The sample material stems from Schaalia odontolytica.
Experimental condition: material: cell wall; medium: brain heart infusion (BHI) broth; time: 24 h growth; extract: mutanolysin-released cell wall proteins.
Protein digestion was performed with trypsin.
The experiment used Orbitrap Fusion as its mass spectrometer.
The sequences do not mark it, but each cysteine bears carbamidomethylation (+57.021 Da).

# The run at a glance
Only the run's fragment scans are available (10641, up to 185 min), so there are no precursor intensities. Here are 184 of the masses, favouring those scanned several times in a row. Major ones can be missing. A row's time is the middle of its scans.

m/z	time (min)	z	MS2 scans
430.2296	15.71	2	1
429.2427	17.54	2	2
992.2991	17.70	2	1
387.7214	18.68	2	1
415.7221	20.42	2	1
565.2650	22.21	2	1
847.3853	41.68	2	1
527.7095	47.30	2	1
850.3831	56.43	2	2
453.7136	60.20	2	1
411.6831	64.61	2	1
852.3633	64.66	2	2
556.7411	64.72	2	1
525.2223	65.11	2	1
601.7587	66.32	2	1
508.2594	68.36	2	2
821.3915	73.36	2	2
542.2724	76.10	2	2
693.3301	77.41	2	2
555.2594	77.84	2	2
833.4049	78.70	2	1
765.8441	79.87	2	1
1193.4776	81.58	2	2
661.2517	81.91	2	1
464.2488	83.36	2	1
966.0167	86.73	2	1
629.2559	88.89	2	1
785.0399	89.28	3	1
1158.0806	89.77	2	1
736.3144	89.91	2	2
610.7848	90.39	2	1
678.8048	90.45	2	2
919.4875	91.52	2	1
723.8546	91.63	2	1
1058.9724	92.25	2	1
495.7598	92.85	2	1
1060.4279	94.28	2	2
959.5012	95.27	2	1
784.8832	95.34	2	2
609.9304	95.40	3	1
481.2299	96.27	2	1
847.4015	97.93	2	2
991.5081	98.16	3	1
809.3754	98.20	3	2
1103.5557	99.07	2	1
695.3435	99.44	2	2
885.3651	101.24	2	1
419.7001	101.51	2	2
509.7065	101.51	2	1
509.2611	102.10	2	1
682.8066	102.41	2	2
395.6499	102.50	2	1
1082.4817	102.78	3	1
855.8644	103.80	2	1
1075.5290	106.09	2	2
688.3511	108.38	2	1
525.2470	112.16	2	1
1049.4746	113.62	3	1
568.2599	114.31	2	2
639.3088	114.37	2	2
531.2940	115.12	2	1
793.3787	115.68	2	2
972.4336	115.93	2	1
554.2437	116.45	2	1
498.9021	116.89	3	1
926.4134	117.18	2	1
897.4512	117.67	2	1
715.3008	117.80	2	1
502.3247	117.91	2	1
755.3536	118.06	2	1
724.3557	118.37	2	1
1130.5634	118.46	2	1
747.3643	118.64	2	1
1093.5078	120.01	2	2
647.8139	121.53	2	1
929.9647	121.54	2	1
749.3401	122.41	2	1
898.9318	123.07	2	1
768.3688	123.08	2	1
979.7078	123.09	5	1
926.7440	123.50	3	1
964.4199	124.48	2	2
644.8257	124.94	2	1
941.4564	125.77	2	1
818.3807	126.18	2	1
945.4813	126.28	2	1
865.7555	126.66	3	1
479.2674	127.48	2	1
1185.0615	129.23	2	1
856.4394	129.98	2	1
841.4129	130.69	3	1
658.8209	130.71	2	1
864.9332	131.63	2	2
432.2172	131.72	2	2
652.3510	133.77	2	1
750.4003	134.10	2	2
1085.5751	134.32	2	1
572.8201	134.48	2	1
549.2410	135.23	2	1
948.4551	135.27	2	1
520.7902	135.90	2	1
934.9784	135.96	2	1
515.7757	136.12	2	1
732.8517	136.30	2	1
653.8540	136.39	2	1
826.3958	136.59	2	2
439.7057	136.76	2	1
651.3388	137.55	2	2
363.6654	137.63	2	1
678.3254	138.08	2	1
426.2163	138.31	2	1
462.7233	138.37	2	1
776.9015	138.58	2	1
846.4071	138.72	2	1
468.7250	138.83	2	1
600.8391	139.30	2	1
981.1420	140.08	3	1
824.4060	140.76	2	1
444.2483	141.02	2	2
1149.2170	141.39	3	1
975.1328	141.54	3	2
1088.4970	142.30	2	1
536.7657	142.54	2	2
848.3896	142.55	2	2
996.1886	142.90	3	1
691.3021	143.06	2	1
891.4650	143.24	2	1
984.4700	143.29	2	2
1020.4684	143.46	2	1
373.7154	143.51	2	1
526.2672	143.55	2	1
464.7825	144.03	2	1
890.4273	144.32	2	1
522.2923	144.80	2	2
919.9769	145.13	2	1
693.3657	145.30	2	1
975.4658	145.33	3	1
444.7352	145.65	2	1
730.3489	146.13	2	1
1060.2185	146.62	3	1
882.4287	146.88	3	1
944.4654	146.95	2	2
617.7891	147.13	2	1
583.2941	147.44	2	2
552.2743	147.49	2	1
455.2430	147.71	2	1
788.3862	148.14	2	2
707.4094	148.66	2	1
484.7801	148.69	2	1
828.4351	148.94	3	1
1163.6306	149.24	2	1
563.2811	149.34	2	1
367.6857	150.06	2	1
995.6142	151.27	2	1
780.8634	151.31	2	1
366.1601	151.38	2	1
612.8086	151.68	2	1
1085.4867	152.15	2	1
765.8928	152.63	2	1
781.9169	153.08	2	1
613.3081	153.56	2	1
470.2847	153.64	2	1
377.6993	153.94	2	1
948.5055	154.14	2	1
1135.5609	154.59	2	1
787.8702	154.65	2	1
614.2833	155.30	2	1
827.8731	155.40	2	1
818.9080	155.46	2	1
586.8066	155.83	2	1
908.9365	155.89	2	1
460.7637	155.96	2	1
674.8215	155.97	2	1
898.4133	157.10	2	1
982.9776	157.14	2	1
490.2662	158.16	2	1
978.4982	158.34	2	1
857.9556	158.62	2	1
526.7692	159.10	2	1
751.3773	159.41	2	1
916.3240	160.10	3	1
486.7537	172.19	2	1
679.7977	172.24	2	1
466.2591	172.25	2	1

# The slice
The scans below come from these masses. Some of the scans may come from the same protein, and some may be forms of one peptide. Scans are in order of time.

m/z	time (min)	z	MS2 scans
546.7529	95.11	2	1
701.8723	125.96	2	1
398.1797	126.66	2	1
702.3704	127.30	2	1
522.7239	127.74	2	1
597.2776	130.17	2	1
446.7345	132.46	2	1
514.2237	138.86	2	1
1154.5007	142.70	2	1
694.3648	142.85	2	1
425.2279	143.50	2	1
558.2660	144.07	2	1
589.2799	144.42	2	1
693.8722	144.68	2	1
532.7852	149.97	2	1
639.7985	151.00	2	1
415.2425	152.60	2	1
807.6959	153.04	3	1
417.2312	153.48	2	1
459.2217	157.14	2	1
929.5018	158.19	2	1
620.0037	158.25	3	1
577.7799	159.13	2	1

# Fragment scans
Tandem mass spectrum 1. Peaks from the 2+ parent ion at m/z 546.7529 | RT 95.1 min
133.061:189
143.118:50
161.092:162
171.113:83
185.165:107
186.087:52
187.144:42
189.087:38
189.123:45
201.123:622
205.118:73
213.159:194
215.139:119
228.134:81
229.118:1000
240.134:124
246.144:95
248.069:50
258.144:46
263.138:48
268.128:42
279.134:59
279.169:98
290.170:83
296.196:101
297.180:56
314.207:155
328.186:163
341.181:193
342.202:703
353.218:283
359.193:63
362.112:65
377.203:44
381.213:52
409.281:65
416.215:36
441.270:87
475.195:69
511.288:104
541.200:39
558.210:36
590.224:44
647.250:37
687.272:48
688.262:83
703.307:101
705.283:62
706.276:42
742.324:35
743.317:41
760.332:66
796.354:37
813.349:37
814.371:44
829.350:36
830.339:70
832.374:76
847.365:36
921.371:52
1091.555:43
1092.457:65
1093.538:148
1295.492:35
Fragment assignments: y(1) +N (133.06); y(2) +L (246.14); b(2) +DI (229.12); b(5) +SCN (590.22); b(6) +L (703.31); b(7) +G (760.33); b(8) +S (847.37); y(2)-H2O (228.13); b(7)-H2O (742.32); b(8)-H2O (829.35); b(8)-NH3 (830.34); a(2) (201.12); int LGS-H2O (240.13); int LGS (258.14); int SCN (362.11); int ISCN (475.20)
Candidate peptides:
1. DISCNLGSLN	high, 99%
Protein: Ribonucleoside-diphosphate reductase (nrdE, A0A857A7L4)

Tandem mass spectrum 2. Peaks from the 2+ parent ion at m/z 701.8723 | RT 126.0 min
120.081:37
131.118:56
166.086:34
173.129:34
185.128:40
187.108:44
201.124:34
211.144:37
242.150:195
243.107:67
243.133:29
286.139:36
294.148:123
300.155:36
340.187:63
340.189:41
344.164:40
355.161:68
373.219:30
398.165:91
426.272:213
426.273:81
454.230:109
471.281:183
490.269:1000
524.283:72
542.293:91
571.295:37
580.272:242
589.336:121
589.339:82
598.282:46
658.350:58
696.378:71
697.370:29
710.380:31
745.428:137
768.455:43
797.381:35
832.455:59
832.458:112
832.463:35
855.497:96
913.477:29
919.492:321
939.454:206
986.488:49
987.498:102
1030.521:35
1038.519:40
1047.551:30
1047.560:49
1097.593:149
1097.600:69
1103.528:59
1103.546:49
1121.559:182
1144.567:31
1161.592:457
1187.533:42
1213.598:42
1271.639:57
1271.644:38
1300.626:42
Fragment assignments: y(2) +M(ox)K (294.15); y(4) +PV (490.27); y(5) +V (589.34); y(7) +GV (745.43); y(7)++ (373.22); y(8) +S (832.46); y(9) +S (919.49); y(10) +Q (1047.55); y(10)++ (524.28); y(11) +N (1161.59); b(2) +IQ (242.15); b(9) (913.48); y(4)-CH4SO (426.27); y(9)-CH4SO (855.50); y(10)-NH3 (1030.52); y(11)-CH4SO (1097.59); y(11)-NH3 (1144.57); y(12)-H2O (1271.64); b(8)-NH3 (797.38); int QN (243.11); int PVM(ox) (344.16)
Candidate peptides:
1. IQNQSSGVVPVM(ox)K	high, 99%
Protein: Ribonucleoside-diphosphate reductase (nrdE, A0A857A7L4)

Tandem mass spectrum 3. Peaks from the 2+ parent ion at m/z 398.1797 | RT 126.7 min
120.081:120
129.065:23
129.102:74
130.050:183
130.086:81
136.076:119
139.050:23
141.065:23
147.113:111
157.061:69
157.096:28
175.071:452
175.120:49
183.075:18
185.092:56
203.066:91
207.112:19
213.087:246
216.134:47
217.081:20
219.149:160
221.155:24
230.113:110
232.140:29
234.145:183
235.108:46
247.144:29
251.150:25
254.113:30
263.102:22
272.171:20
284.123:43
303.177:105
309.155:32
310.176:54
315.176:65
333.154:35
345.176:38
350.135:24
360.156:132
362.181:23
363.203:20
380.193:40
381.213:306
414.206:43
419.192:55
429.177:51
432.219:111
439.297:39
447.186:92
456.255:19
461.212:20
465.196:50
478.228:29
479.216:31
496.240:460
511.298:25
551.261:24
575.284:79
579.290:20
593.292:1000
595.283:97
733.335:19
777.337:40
Fragment assignments: y(1) +K (147.11); y(2) +S (234.15); y(3) +F (381.21); y(4) +D (496.24); y(5) +P (593.29); b(2) +DS (203.07); y(1)-H2O (129.10); y(1)-NH3 (130.09); y(2)-H2O (216.13); y(3)-H2O (363.20); y(4)-H2O (478.23); y(4)-NH3 (479.22); y(5)-H2O (575.28); a(2) (175.07); int SP-CO (157.10); int SP (185.09); int FS-CO (207.11); int PD (213.09); int FS (235.11); int DF (263.10); int DFS (350.14); int PDF (360.16); int SPDF (447.19); Imm-F (120.08)
Candidate peptides:
1. DSPDFSK	high, 99%
Protein: Ribonucleoside-diphosphate reductase (nrdE, A0A857A7L4)

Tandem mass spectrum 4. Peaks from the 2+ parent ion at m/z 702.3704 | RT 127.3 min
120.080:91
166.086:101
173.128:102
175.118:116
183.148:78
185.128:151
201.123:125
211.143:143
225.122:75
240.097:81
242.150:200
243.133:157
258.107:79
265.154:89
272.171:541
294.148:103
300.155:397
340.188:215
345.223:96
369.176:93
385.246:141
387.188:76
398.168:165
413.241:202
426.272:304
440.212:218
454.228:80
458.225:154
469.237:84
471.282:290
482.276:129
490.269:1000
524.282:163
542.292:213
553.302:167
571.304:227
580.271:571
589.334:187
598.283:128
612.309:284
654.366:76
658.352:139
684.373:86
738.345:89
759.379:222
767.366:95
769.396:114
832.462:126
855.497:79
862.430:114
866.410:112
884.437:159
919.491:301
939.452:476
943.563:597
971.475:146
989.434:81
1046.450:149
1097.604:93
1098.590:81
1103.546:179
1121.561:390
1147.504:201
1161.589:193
Fragment assignments: y(2) +M(ox)K (294.15); y(4) +PV (490.27); y(5) +V (589.33); y(8) +SGV (832.46); y(9) +S (919.49); y(10)++ +Q (524.28); y(11) +N (1161.59); b(2) +IQ (242.15); y(4)-CH4SO (426.27); y(9)-CH4SO (855.50); b(2)-NH3 (225.12)
Candidate peptides:
1. IQNQSSGVVPVM(ox)K selected as M+1	high, 98%
Protein: Ribonucleoside-diphosphate reductase (nrdE, A0A857A7L4)

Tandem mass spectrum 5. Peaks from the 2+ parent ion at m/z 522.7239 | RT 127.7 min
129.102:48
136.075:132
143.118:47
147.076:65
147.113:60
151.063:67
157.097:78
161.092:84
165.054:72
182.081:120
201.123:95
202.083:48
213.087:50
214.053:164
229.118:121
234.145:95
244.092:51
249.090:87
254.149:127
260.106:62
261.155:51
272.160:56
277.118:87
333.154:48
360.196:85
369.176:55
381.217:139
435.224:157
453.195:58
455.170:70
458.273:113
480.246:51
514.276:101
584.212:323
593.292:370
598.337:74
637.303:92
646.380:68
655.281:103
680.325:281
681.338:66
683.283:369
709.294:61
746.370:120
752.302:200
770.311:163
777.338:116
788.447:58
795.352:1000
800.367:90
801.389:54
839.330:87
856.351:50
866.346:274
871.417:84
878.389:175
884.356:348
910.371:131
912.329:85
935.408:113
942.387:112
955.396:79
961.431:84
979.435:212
Fragment assignments: y(1) +K (147.11); y(2) +S (234.15); y(3) +F (381.22); y(5) +PD (593.29); y(6) +S (680.33); y(7) +D (795.35); y(8) +M(ox) (942.39); b(2) +TM(ox) (249.09); y(1)-H2O (129.10); y(7)-H2O (777.34); y(8)-CH4SO (878.39)
Candidate peptides:
1. TM(ox)DSPDFSK selected as M+1	high, 99%
Protein: Ribonucleoside-diphosphate reductase (nrdE, A0A857A7L4)

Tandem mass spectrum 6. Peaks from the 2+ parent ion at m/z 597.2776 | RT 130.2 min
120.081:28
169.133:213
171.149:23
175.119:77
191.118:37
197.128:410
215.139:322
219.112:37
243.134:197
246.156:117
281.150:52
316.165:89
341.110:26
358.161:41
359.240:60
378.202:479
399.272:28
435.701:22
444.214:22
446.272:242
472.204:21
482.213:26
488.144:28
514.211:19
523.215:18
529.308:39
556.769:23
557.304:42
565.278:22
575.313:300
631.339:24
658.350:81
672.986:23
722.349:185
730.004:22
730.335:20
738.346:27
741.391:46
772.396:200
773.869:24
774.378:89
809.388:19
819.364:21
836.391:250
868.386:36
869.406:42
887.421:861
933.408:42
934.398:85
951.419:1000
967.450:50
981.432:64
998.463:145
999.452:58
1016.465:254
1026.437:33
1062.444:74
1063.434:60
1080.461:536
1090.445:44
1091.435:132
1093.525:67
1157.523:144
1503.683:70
Fragment assignments: y(1) +R (175.12); y(2) +A (246.16); y(3) +I (359.24); y(4) +S (446.27); y(5) +E (575.31); y(6) +M(ox) (722.35); y(7) +N (836.39); y(8) +D (951.42); y(9) +E (1080.46); b(2) +IE (243.13); b(3) +D (358.16); b(4) +N (472.20); y(5)-H2O (557.30); y(6)-CH4SO (658.35); y(7)-CH4SO (772.40); y(7)-NH3 (819.36); y(8)-CH4SO (887.42); y(8)-H2O (933.41); y(8)-NH3 (934.40); y(9)-CH4SO (1016.47); y(9)-H2O (1062.44); y(9)-NH3 (1063.43); a(2) (215.14); parent-CH4SO++ (565.28)
Candidate peptides:
1. IEDNM(ox)ESIAR	high, 99%
Protein: Ribonucleoside-diphosphate reductase (nrdE, A0A857A7L4)

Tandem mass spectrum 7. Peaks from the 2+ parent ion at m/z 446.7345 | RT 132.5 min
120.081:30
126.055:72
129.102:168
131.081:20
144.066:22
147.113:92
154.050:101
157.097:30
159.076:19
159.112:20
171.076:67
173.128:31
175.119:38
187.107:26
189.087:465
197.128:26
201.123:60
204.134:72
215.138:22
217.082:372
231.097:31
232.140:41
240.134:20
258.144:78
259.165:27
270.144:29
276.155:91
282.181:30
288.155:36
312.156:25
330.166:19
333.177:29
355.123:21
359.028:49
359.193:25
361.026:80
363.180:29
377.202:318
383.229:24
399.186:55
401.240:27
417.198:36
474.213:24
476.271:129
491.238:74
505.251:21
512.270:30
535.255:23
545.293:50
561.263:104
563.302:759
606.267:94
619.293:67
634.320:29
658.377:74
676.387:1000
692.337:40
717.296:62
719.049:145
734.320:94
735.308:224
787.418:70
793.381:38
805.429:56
Fragment assignments: y(1) +K (147.11); y(2) +E (276.16); y(3) +T (377.20); y(4) +V (476.27); y(5) +S (563.30); y(6) +I (676.39); y(7) +E (805.43); b(2) +SE (217.08); b(3) +I (330.17); b(4) +S (417.20); y(1)-H2O (129.10); y(2)-H2O (258.14); y(3)-H2O (359.19); y(5)-H2O (545.29); y(6)-H2O (658.38); y(7)-H2O (787.42); b(3)-H2O (312.16); b(4)-H2O (399.19); a(2) (189.09); int SV-CO (159.11); int IS-CO (173.13); int SV (187.11); int IS (201.12); int TE (231.10); int SVT-H2O (270.14); int SVT (288.16); int ISVT (401.24)
Candidate peptides:
1. SEISVTEK	high, 99%
Protein: Ribonucleoside-diphosphate reductase (nrdE, A0A857A7L4)

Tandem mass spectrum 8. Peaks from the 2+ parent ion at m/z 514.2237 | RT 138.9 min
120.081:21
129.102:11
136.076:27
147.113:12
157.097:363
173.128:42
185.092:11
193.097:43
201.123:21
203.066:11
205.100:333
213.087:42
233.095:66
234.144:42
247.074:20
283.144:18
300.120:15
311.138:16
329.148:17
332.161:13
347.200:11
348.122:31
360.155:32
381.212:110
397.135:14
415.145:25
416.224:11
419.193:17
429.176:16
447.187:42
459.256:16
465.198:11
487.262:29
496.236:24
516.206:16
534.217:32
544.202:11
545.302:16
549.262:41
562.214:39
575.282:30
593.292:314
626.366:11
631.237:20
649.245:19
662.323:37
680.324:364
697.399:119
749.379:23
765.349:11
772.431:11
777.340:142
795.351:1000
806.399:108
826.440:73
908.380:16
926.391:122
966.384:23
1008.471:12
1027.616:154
Compared with scan 3, this peptide measures about 232.09 Da heavier. Recurring here: scan 3's y(1), y(2), y(3), y(4) and y(5).
Fragment assignments: y(1) +K (147.11); y(2) +S (234.14); y(3) +F (381.21); y(4) +D (496.24); y(5) +P (593.29); y(6) +S (680.32); y(7) +D (795.35); y(8) +M (926.39); b(2) +TM (233.10); b(3) +D (348.12); y(1)-H2O (129.10); y(5)-H2O (575.28); y(7)-H2O (777.34); y(8)-H2O (908.38); a(2) (205.10); int SP-CO (157.10); int SP (185.09); int DS (203.07); int PD (213.09); int MD (247.07); int DSP (300.12); int PDF (360.16); int DSPD (415.15); int SPDF (447.19); Imm-F (120.08)
Candidate peptides:
1. TMDSPDFSK	high, 99%
Protein: Ribonucleoside-diphosphate reductase (nrdE, A0A857A7L4)

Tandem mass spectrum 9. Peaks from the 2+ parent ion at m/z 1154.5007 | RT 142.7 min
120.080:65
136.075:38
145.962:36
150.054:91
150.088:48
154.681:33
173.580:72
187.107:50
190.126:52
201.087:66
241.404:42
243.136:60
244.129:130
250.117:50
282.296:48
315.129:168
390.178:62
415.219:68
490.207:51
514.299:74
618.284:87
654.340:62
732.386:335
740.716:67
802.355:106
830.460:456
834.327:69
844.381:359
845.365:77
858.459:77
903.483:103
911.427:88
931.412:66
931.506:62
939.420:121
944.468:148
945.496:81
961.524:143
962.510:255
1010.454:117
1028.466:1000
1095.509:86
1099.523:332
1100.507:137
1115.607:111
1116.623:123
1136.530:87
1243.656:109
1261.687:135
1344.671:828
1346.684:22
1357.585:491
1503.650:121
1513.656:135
Fragment assignments: y(3) +YHA (390.18); y(5) +LD (618.28); y(7) +PE (844.38); y(8) +S (931.41); y(9) +P (1028.47); y(12) +EEA (1357.59); b(2) +AE (201.09); b(3) +N (315.13); y(9)-H2O (1010.45); b(8)-H2O (834.33); Imm-Y (136.08)
Candidate peptides:
1. AENYTDTGVEEAPSPELDYHA	high, 99%
Protein: Ribonucleoside-diphosphate reductase (nrdE, A0A857A7L4)

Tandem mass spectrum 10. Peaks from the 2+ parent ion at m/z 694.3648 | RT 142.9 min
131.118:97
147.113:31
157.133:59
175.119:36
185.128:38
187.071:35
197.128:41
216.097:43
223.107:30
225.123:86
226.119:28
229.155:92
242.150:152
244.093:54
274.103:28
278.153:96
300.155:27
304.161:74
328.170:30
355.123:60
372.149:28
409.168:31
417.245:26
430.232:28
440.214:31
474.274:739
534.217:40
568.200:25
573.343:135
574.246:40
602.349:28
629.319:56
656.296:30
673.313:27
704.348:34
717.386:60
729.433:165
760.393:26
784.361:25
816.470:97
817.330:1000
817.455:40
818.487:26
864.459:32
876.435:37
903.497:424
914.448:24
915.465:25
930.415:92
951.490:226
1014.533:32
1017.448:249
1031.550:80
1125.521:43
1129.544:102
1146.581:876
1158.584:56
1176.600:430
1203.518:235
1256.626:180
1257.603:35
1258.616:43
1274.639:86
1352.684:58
Fragment assignments: y(1) +K (147.11); y(2) +M (278.15); y(4) +PV (474.27); y(5) +V (573.34); y(7) +GV (729.43); y(8) +S (816.47); y(9) +S (903.50); y(10) +Q (1031.55); y(11) +N(deam) (1146.58); y(12) +Q (1274.64); b(2) +IQ (242.15); y(10)-NH3 (1014.53); y(12)-H2O (1256.63); y(12)-NH3 (1257.60); b(2)-NH3 (225.12); int VP (197.13); int QS (216.10); int QN(deam) (244.09); int PVM (328.17); int QN(deam)Q (372.15); y(12)-NH3 isotope (1258.62)
Candidate peptides:
1. IQN(deam)QSSGVVPVMK	high, 99%
Protein: Ribonucleoside-diphosphate reductase (nrdE, A0A857A7L4)

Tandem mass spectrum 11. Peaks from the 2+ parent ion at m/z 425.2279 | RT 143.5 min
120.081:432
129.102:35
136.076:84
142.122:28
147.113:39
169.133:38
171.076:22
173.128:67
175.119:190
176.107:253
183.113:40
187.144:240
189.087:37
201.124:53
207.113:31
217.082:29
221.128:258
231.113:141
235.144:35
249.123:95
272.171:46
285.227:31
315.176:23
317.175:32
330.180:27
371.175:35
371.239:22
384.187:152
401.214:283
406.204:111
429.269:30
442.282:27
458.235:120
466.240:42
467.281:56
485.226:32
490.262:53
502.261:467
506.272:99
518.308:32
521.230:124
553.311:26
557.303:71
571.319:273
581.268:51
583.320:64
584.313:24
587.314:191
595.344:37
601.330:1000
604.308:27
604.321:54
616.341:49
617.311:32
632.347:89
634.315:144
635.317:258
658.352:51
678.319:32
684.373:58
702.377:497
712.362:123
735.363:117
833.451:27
Fragment assignments: y(1) +R (175.12); y(4) +SSG (406.20); y(5) +D (521.23); y(6) +L (634.32); y(7) +T (735.36); b(6) (617.31); a(2) (187.14); y(6) isotope (635.32)
Candidate peptides:
1. LTLDSSGR selected as M+1	medium, 80%
Protein: Extracellular solute-binding protein (FOC40_02760, A0A857A5Y4), if the peptide is right

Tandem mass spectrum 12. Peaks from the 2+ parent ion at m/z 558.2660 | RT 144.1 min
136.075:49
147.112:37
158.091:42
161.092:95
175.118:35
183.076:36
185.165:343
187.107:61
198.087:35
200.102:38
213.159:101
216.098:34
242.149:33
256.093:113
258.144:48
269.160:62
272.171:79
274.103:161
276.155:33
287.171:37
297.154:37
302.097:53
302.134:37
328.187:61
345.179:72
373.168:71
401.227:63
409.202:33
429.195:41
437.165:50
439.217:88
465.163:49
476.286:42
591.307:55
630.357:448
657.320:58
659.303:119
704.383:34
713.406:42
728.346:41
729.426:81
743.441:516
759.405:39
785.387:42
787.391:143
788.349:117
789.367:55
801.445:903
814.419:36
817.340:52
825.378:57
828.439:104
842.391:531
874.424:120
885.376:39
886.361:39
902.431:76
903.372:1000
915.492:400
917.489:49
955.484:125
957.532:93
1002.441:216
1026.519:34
Fragment assignments: y(1) +K (147.11); y(2) +E (276.16); y(3) +Y (439.22); y(5) +GY (659.30); y(6) +E (788.35); y(7) +D (903.37); y(8) +V (1002.44); b(2) +LV (213.16); b(3) +D (328.19); y(2)-H2O (258.14); a(2) (185.17); int DEG (302.10); int DEGY (465.16); Imm-Y (136.08)
Candidate peptides:
1. LVDEGYYEK	high, 99%
Protein: Ribonucleoside-diphosphate reductase (nrdE, A0A857A7L4)

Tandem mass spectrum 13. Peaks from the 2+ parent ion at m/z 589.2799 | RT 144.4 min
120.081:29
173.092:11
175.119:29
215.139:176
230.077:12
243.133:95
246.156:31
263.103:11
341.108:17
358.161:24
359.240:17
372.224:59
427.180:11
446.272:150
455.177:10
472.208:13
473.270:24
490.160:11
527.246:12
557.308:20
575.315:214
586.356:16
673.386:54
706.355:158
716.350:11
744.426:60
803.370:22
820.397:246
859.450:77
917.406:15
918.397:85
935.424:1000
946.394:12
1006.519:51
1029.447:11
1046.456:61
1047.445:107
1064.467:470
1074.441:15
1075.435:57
Compared with scan 6, the neutral mass is about 16.00 Da lighter. Recurring here: that scan's b(2), b(3), b(4), y(1), y(2), y(3), y(4) and y(5). Shifted by that mass: that scan's y(6) to 706.36, y(7) to 820.40, y(8) to 935.42, y(9) to 1064.47.
Fragment assignments: y(1) +R (175.12); y(2) +A (246.16); y(3) +I (359.24); y(4) +S (446.27); y(5) +E (575.32); y(6) +M (706.36); y(7) +N (820.40); y(8) +D (935.42); y(9) +E (1064.47); b(2) +IE (243.13); b(3) +D (358.16); b(4) +N (472.21); y(5)-H2O (557.31); y(7)-NH3 (803.37); y(8)-H2O (917.41); y(8)-NH3 (918.40); y(9)-H2O (1046.46); y(9)-NH3 (1047.45); b(4)-NH3 (455.18); a(2) (215.14); int DN (230.08); int EDNM (490.16)
Candidate peptides:
1. IEDNMESIAR	high, 99%
Protein: Ribonucleoside-diphosphate reductase (nrdE, A0A857A7L4)

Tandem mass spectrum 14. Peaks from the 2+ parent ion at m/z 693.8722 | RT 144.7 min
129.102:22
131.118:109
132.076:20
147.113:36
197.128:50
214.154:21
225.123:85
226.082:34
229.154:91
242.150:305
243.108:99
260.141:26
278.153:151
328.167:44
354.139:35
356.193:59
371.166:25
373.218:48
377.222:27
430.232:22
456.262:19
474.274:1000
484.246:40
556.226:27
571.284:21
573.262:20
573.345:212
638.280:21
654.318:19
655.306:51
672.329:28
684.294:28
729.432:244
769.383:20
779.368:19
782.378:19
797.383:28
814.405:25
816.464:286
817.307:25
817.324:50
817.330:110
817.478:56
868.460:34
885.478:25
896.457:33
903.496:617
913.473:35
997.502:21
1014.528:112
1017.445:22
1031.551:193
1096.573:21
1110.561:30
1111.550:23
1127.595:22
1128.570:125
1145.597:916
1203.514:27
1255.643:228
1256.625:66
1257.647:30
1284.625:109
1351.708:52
Relative to scan 10, the neutral mass is about 0.99 Da lighter. Recurring here: scan 10's y(1), y(2), y(4), y(5), y(7), y(8), y(9) and y(10). Moved by the same mass: scan 10's y(11) to 1145.60.
Fragment assignments: y(1) +K (147.11); y(2) +M (278.15); y(3) +V (377.22); y(4) +P (474.27); y(5) +V (573.35); y(7) +GV (729.43); y(8) +S (816.46); y(9) +S (903.50); y(10) +Q (1031.55); y(11) +N (1145.60); b(2) +IQ (242.15); b(3) +N (356.19); b(4) +Q (484.25); b(5) +S (571.28); b(8) +SGV (814.41); b(9) +V (913.47); y(1)-H2O (129.10); y(2)-H2O (260.14); y(4)-H2O (456.26); y(9)-H2O (885.48); y(10)-NH3 (1014.53); y(11)-H2O (1127.60); y(11)-NH3 (1128.57); y(12)-H2O (1255.64); y(12)-NH3 (1256.63); b(2)-NH3 (225.12); b(8)-NH3 (797.38); a(2) (214.15); int VP (197.13); int QN (243.11); int PVM (328.17); int QNQ (371.17)
Candidate peptides:
1. IQNQSSGVVPVMK	high, 99%
Protein: Ribonucleoside-diphosphate reductase (nrdE, A0A857A7L4)

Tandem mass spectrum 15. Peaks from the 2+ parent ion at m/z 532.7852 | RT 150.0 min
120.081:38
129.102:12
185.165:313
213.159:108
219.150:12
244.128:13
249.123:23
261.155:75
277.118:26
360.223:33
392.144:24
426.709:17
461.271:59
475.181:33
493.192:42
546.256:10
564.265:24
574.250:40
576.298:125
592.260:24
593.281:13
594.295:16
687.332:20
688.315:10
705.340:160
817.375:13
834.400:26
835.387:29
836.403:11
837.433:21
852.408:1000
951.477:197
Fragment assignments: y(2) +NK (261.16); y(4) +TV (461.27); y(5) +D (576.30); y(7) +FE (852.41); y(7)++ (426.71); y(8) +V (951.48); b(2) +IV (213.16); b(3) +F (360.22); b(6) +EDT (705.34); y(1)-H2O (129.10); y(2)-NH3 (244.13); y(6)-NH3 (688.32); y(7)-H2O (834.40); y(7)-NH3 (835.39); b(6)-H2O (687.33); a(2) (185.17); int FE-CO (249.12); int FE (277.12); int FED (392.14); int FEDT (493.19); Imm-F (120.08)
Candidate peptides:
1. IVFEDTVNK	high, 99%
Protein: Ribonucleoside-diphosphate reductase (nrdE, A0A857A7L4)

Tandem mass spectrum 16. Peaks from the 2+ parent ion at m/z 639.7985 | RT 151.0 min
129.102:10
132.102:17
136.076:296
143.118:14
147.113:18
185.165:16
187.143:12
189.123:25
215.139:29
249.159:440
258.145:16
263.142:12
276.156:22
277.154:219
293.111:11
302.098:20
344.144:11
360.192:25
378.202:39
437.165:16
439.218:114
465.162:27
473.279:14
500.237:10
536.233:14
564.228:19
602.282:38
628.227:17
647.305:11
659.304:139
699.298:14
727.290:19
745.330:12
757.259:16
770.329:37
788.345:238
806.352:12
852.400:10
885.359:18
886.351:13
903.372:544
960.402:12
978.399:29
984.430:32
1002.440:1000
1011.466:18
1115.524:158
Compared with scan 12, the neutral mass is about 163.07 Da heavier. The peaks in common include that scan's y(1), y(2), y(3), y(5), y(6), y(7) and y(8).
Fragment assignments: y(1) +K (147.11); y(2) +E (276.16); y(3) +Y (439.22); y(4) +Y (602.28); y(5) +G (659.30); y(6) +E (788.35); y(7) +D (903.37); y(8) +V (1002.44); y(9) +L (1115.52); b(2) +YL (277.15); y(1)-H2O (129.10); y(2)-H2O (258.15); y(6)-H2O (770.33); y(7)-H2O (885.36); y(7)-NH3 (886.35); y(8)-H2O (984.43); a(2) (249.16); int YE (293.11); int DEG (302.10); int VDE (344.14); int DEGY (465.16); Imm-Y (136.08)
Candidate peptides:
1. YLVDEGYYEK	high, 99%
Protein: Ribonucleoside-diphosphate reductase (nrdE, A0A857A7L4)

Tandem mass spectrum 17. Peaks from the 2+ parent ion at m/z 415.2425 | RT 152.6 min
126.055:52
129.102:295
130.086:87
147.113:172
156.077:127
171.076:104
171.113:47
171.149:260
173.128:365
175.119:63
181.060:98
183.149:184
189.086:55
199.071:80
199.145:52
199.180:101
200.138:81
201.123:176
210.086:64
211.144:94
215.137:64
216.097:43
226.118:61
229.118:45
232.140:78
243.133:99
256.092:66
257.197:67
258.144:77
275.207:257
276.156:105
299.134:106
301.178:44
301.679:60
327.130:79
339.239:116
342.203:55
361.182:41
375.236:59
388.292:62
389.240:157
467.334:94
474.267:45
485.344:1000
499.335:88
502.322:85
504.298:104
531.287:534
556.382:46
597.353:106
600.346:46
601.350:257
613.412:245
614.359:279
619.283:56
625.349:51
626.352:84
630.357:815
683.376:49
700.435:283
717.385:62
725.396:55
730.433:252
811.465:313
Fragment assignments: y(1) +K (147.11); y(2) +K (275.21); y(3) +I (388.29); y(4) +P (485.34); y(5) +A (556.38); y(7) +SG (700.44); b(7) (683.38); y(1)-H2O (129.10); y(1)-NH3 (130.09); y(2)-H2O (257.20); y(4)-H2O (467.33); b(2)-H2O (199.07); b(3)-H2O (256.09); b(4)-H2O (327.13); a(2) (189.09); int SGA (216.10); int GAP (226.12); int PIK (339.24)
Candidate peptides:
1. ESGAPIKK	high, 99%
Protein: Ribonucleoside-diphosphate reductase (nrdE, A0A857A7L4)

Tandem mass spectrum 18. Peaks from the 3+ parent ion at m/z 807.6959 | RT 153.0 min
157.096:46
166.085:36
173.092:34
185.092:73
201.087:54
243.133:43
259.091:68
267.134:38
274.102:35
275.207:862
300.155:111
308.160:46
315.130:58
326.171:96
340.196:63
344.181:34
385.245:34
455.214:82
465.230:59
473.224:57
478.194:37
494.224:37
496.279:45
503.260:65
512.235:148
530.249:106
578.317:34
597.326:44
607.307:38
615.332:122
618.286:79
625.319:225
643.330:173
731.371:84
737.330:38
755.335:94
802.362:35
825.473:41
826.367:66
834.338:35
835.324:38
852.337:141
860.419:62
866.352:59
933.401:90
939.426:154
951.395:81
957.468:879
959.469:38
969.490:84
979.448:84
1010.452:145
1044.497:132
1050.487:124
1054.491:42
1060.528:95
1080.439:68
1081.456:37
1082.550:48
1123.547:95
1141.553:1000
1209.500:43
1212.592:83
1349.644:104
Against scan 9, this peptide measures about 113.08 Da heavier. Recurring here: scan 9's b(2) and b(3). Shifted by that mass: scan 9's y(3) to 503.26 (y(4) here), y(5) to 731.37 (y(6) here), y(7) to 957.47 (y(8) here), y(8) to 1044.50 (y(9) here), y(9) to 1141.55 (y(10) here).
Fragment assignments: y(3) +HAL (340.20); y(4) +Y (503.26); y(5) +D (618.29); y(6) +L (731.37); y(7) +E (860.42); y(8) +P (957.47); y(9) +S (1044.50); y(10) +P (1141.55); y(11) +A (1212.59); b(2) +AE (201.09); b(3) +N (315.13); b(4) +Y (478.19); b(8) (852.34); b(9) +V (951.40); b(10) +E (1080.44); b(11) +E (1209.50); y(10)-H2O (1123.55); b(8)-H2O (834.34); b(9)-H2O (933.40); a(2) (173.09); int GV (157.10); int PS (185.09); int EL (243.13); int EE (259.09); int DTG (274.10); int PELD (455.21); int PELDYH (755.34)
Candidate peptides:
1. AENYTDTGVEEAPSPELDYHAL	high, 99%
Protein: Ribonucleoside-diphosphate reductase (nrdE, A0A857A7L4)

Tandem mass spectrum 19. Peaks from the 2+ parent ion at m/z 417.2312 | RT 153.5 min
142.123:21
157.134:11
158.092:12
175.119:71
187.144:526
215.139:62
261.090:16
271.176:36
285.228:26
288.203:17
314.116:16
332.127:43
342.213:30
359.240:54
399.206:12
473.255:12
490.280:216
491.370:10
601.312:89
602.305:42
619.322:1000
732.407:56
Fragment assignments: y(1) +R (175.12); y(2) +I (288.20); y(3) +A (359.24); y(4) +M (490.28); y(5) +E (619.32); y(6) +I (732.41); b(2) +TI (215.14); y(1)-NH3 (158.09); y(2)-NH3 (271.18); y(3)-NH3 (342.21); y(4)-NH3 (473.26); y(5)-H2O (601.31); a(2) (187.14); int EM (261.09); int EMA-H2O (314.12); int EMA (332.13)
Candidate peptides:
1. TIEMAIR	high, 99%
Protein: Ribonucleoside-diphosphate reductase (nrdE, A0A857A7L4)

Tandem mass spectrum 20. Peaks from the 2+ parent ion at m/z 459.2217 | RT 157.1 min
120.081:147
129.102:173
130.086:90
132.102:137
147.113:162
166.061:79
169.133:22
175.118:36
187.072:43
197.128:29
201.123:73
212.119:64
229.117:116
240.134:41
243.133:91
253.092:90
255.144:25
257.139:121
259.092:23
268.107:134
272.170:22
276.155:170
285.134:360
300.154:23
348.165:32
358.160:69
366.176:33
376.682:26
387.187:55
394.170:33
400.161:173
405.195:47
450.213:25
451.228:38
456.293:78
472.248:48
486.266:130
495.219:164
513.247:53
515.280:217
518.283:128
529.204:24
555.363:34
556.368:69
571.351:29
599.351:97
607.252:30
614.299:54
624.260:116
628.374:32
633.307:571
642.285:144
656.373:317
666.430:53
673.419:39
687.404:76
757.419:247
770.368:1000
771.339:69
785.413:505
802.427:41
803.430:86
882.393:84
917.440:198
Fragment assignments: y(1) +K (147.11); y(2) +E (276.16); y(3) +E (405.20); y(4) +L (518.28); y(5) +D (633.31); y(6) +H (770.37); b(2) +FH (285.13); b(3) +D (400.16); b(4) +L (513.25); b(5) +E (642.29); b(6) +E (771.34); y(1)-H2O (129.10); y(1)-NH3 (130.09); y(3)-H2O (387.19); y(6)-H2O++ (376.68); a(2) (257.14); parent-H2O++ (450.21); parent (917.44); int DL-CO (201.12); int DL (229.12); int LE (243.13); int HD (253.09); int EE (259.09); int DLE (358.16); int HDL (366.18); int HDLE (495.22); Imm-F (120.08)
Candidate peptides:
1. FHDLEEK	high, 99%
Protein: Ribonucleoside-diphosphate reductase (nrdE, A0A857A7L4)

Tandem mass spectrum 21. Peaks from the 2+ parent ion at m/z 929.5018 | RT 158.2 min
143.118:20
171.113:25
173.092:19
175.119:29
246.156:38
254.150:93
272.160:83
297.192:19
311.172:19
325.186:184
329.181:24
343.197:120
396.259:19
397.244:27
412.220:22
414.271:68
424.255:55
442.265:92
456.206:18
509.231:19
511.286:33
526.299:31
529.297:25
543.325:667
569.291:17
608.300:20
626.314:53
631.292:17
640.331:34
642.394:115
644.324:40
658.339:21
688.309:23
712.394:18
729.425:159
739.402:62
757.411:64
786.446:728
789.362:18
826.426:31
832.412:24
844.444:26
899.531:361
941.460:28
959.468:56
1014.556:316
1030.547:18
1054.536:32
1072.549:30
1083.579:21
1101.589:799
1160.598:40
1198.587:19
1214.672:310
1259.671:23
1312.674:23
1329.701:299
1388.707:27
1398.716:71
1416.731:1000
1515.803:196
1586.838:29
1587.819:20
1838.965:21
Fragment assignments: y(1) +R (175.12); y(2) +A (246.16); y(5) +PSI (543.33); y(6) +V (642.39); y(7) +S (729.43); y(8) +G (786.45); y(9) +I (899.53); y(10) +D (1014.56); y(11) +S (1101.59); y(12) +L (1214.67); y(13) +D (1329.70); y(14) +S (1416.73); y(15) +V (1515.80); y(16) +A (1586.84); b(2) +GL (171.11); b(3) +T (272.16); b(4) +A (343.20); b(5) +V (442.27); b(6) +S (529.30); b(7) +D (644.32); b(8) +L (757.41); b(9) +S (844.44); b(10) +D (959.47); b(11) +I (1072.55); y(5)-NH3 (526.30); y(7)-NH3 (712.39); y(11)-H2O (1083.58); y(13)-NH3 (1312.67); y(14)-H2O (1398.72); b(3)-H2O (254.15); b(4)-H2O (325.19); b(5)-H2O (424.26); b(6)-H2O (511.29); b(7)-H2O (626.31); b(8)-H2O (739.40); b(9)-H2O (826.43); b(10)-H2O (941.46); b(11)-H2O (1054.54); b(13)-H2O (1198.59); a(2) (143.12); a(5) (414.27); int TA (173.09); int VPSI (397.24)
Candidate peptides:
1. GLTAVSDLSDIGSVPSIAR	high, 99%
Protein: Ribonucleoside-diphosphate reductase (nrdE, A0A857A7L4)

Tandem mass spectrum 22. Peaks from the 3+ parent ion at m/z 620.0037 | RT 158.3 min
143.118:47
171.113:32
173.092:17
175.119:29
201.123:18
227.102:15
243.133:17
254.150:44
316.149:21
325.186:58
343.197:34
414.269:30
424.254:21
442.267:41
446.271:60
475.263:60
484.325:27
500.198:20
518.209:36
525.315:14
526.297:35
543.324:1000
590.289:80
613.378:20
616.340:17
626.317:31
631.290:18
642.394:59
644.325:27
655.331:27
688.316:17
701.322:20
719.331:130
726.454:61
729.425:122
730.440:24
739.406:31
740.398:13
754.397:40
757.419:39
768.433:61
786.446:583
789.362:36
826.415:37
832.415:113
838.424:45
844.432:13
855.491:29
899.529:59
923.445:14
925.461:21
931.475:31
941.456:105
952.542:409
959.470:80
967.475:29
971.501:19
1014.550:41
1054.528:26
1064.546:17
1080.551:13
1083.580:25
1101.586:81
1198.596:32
Same neutral mass as scan 21, at another charge and at about the same time. Recurring here: that scan's y(1), y(5), y(6), y(7), y(8), y(9), y(10) and y(11).
Fragment assignments: y(1) +R (175.12); y(4) +SIA (446.27); y(5) +P (543.32); y(6) +V (642.39); y(7) +S (729.43); y(8) +G (786.45); y(9) +I (899.53); y(10) +D (1014.55); y(11) +S (1101.59); b(2) +GL (171.11); b(4) +TA (343.20); b(5) +V (442.27); b(7) +SD (644.33); b(10) +LSD (959.47); y(5)-H2O (525.32); y(5)-NH3 (526.30); y(8)-H2O (768.43); y(11)-H2O (1083.58); b(3)-H2O (254.15); b(4)-H2O (325.19); b(5)-H2O (424.25); b(7)-H2O (626.32); b(10)-H2O (941.46); b(13)-H2O (1198.60); a(2) (143.12); a(5) (414.27); a(10) (931.48); int TA (173.09); int LS (201.12); int SDL (316.15)
Candidate peptides:
1. GLTAVSDLSDIGSVPSIAR	high, 99%
Protein: Ribonucleoside-diphosphate reductase (nrdE, A0A857A7L4)

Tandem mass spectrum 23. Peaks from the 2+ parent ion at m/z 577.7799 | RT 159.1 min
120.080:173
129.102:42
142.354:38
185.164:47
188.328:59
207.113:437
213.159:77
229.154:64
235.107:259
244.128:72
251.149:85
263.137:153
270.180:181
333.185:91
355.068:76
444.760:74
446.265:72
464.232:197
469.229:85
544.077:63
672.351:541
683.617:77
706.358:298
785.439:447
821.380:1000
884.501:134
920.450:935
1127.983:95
Fragment assignments: y(3) +TGR (333.19); y(4) +M (464.23); y(6) +EI (706.36); y(7) +D (821.38); y(8) +V (920.45); b(2) +SF (235.11); a(2) (207.11); Imm-F (120.08)
Candidate peptides:
1. SFVDEIMTGR	high, 99%
Protein: Ribonucleoside-diphosphate reductase (nrdE, A0A857A7L4)

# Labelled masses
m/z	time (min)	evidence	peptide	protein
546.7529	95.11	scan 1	DISCNLGSLN	nrdE
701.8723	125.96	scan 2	IQNQSSGVVPVM(ox)K	nrdE
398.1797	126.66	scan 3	DSPDFSK	nrdE
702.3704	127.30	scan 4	IQNQSSGVVPVM(ox)K selected as M+1	nrdE
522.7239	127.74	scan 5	TM(ox)DSPDFSK selected as M+1	nrdE
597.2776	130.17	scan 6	IEDNM(ox)ESIAR	nrdE
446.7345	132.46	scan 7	SEISVTEK	nrdE
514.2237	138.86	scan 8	TMDSPDFSK	nrdE
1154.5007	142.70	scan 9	AENYTDTGVEEAPSPELDYHA	nrdE
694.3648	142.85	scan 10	IQN(deam)QSSGVVPVMK	nrdE
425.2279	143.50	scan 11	LTLDSSGR selected as M+1 (uncertain)	Extracellular solute-binding protein (A0A857A5Y4), if the peptide is right
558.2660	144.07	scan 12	LVDEGYYEK	nrdE
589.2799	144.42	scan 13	IEDNMESIAR	nrdE
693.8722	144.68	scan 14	IQNQSSGVVPVMK	nrdE
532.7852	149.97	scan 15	IVFEDTVNK	nrdE
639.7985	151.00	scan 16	YLVDEGYYEK	nrdE
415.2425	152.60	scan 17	ESGAPIKK	nrdE
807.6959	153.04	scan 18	AENYTDTGVEEAPSPELDYHAL	nrdE
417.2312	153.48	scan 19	TIEMAIR	nrdE
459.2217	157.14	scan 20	FHDLEEK	nrdE
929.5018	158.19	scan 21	GLTAVSDLSDIGSVPSIAR	nrdE
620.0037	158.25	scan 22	GLTAVSDLSDIGSVPSIAR	nrdE
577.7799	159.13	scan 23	SFVDEIMTGR	nrdE

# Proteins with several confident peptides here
- Scans 1, 2, 3, 4, 5, 6, 7, 8, 9, 10, 12, 13, 14, 15, 16, 17, 18, 19, 20, 21, 22 and 23: 16 peptides of Ribonucleoside-diphosphate reductase (nrdE, A0A857A7L4). These scans cover residues 2-23, 60-66, 69-78, 151-160, 187-196, 220-240, 327-334, 370-378, 416-425 and 429-463 of its 718 residues.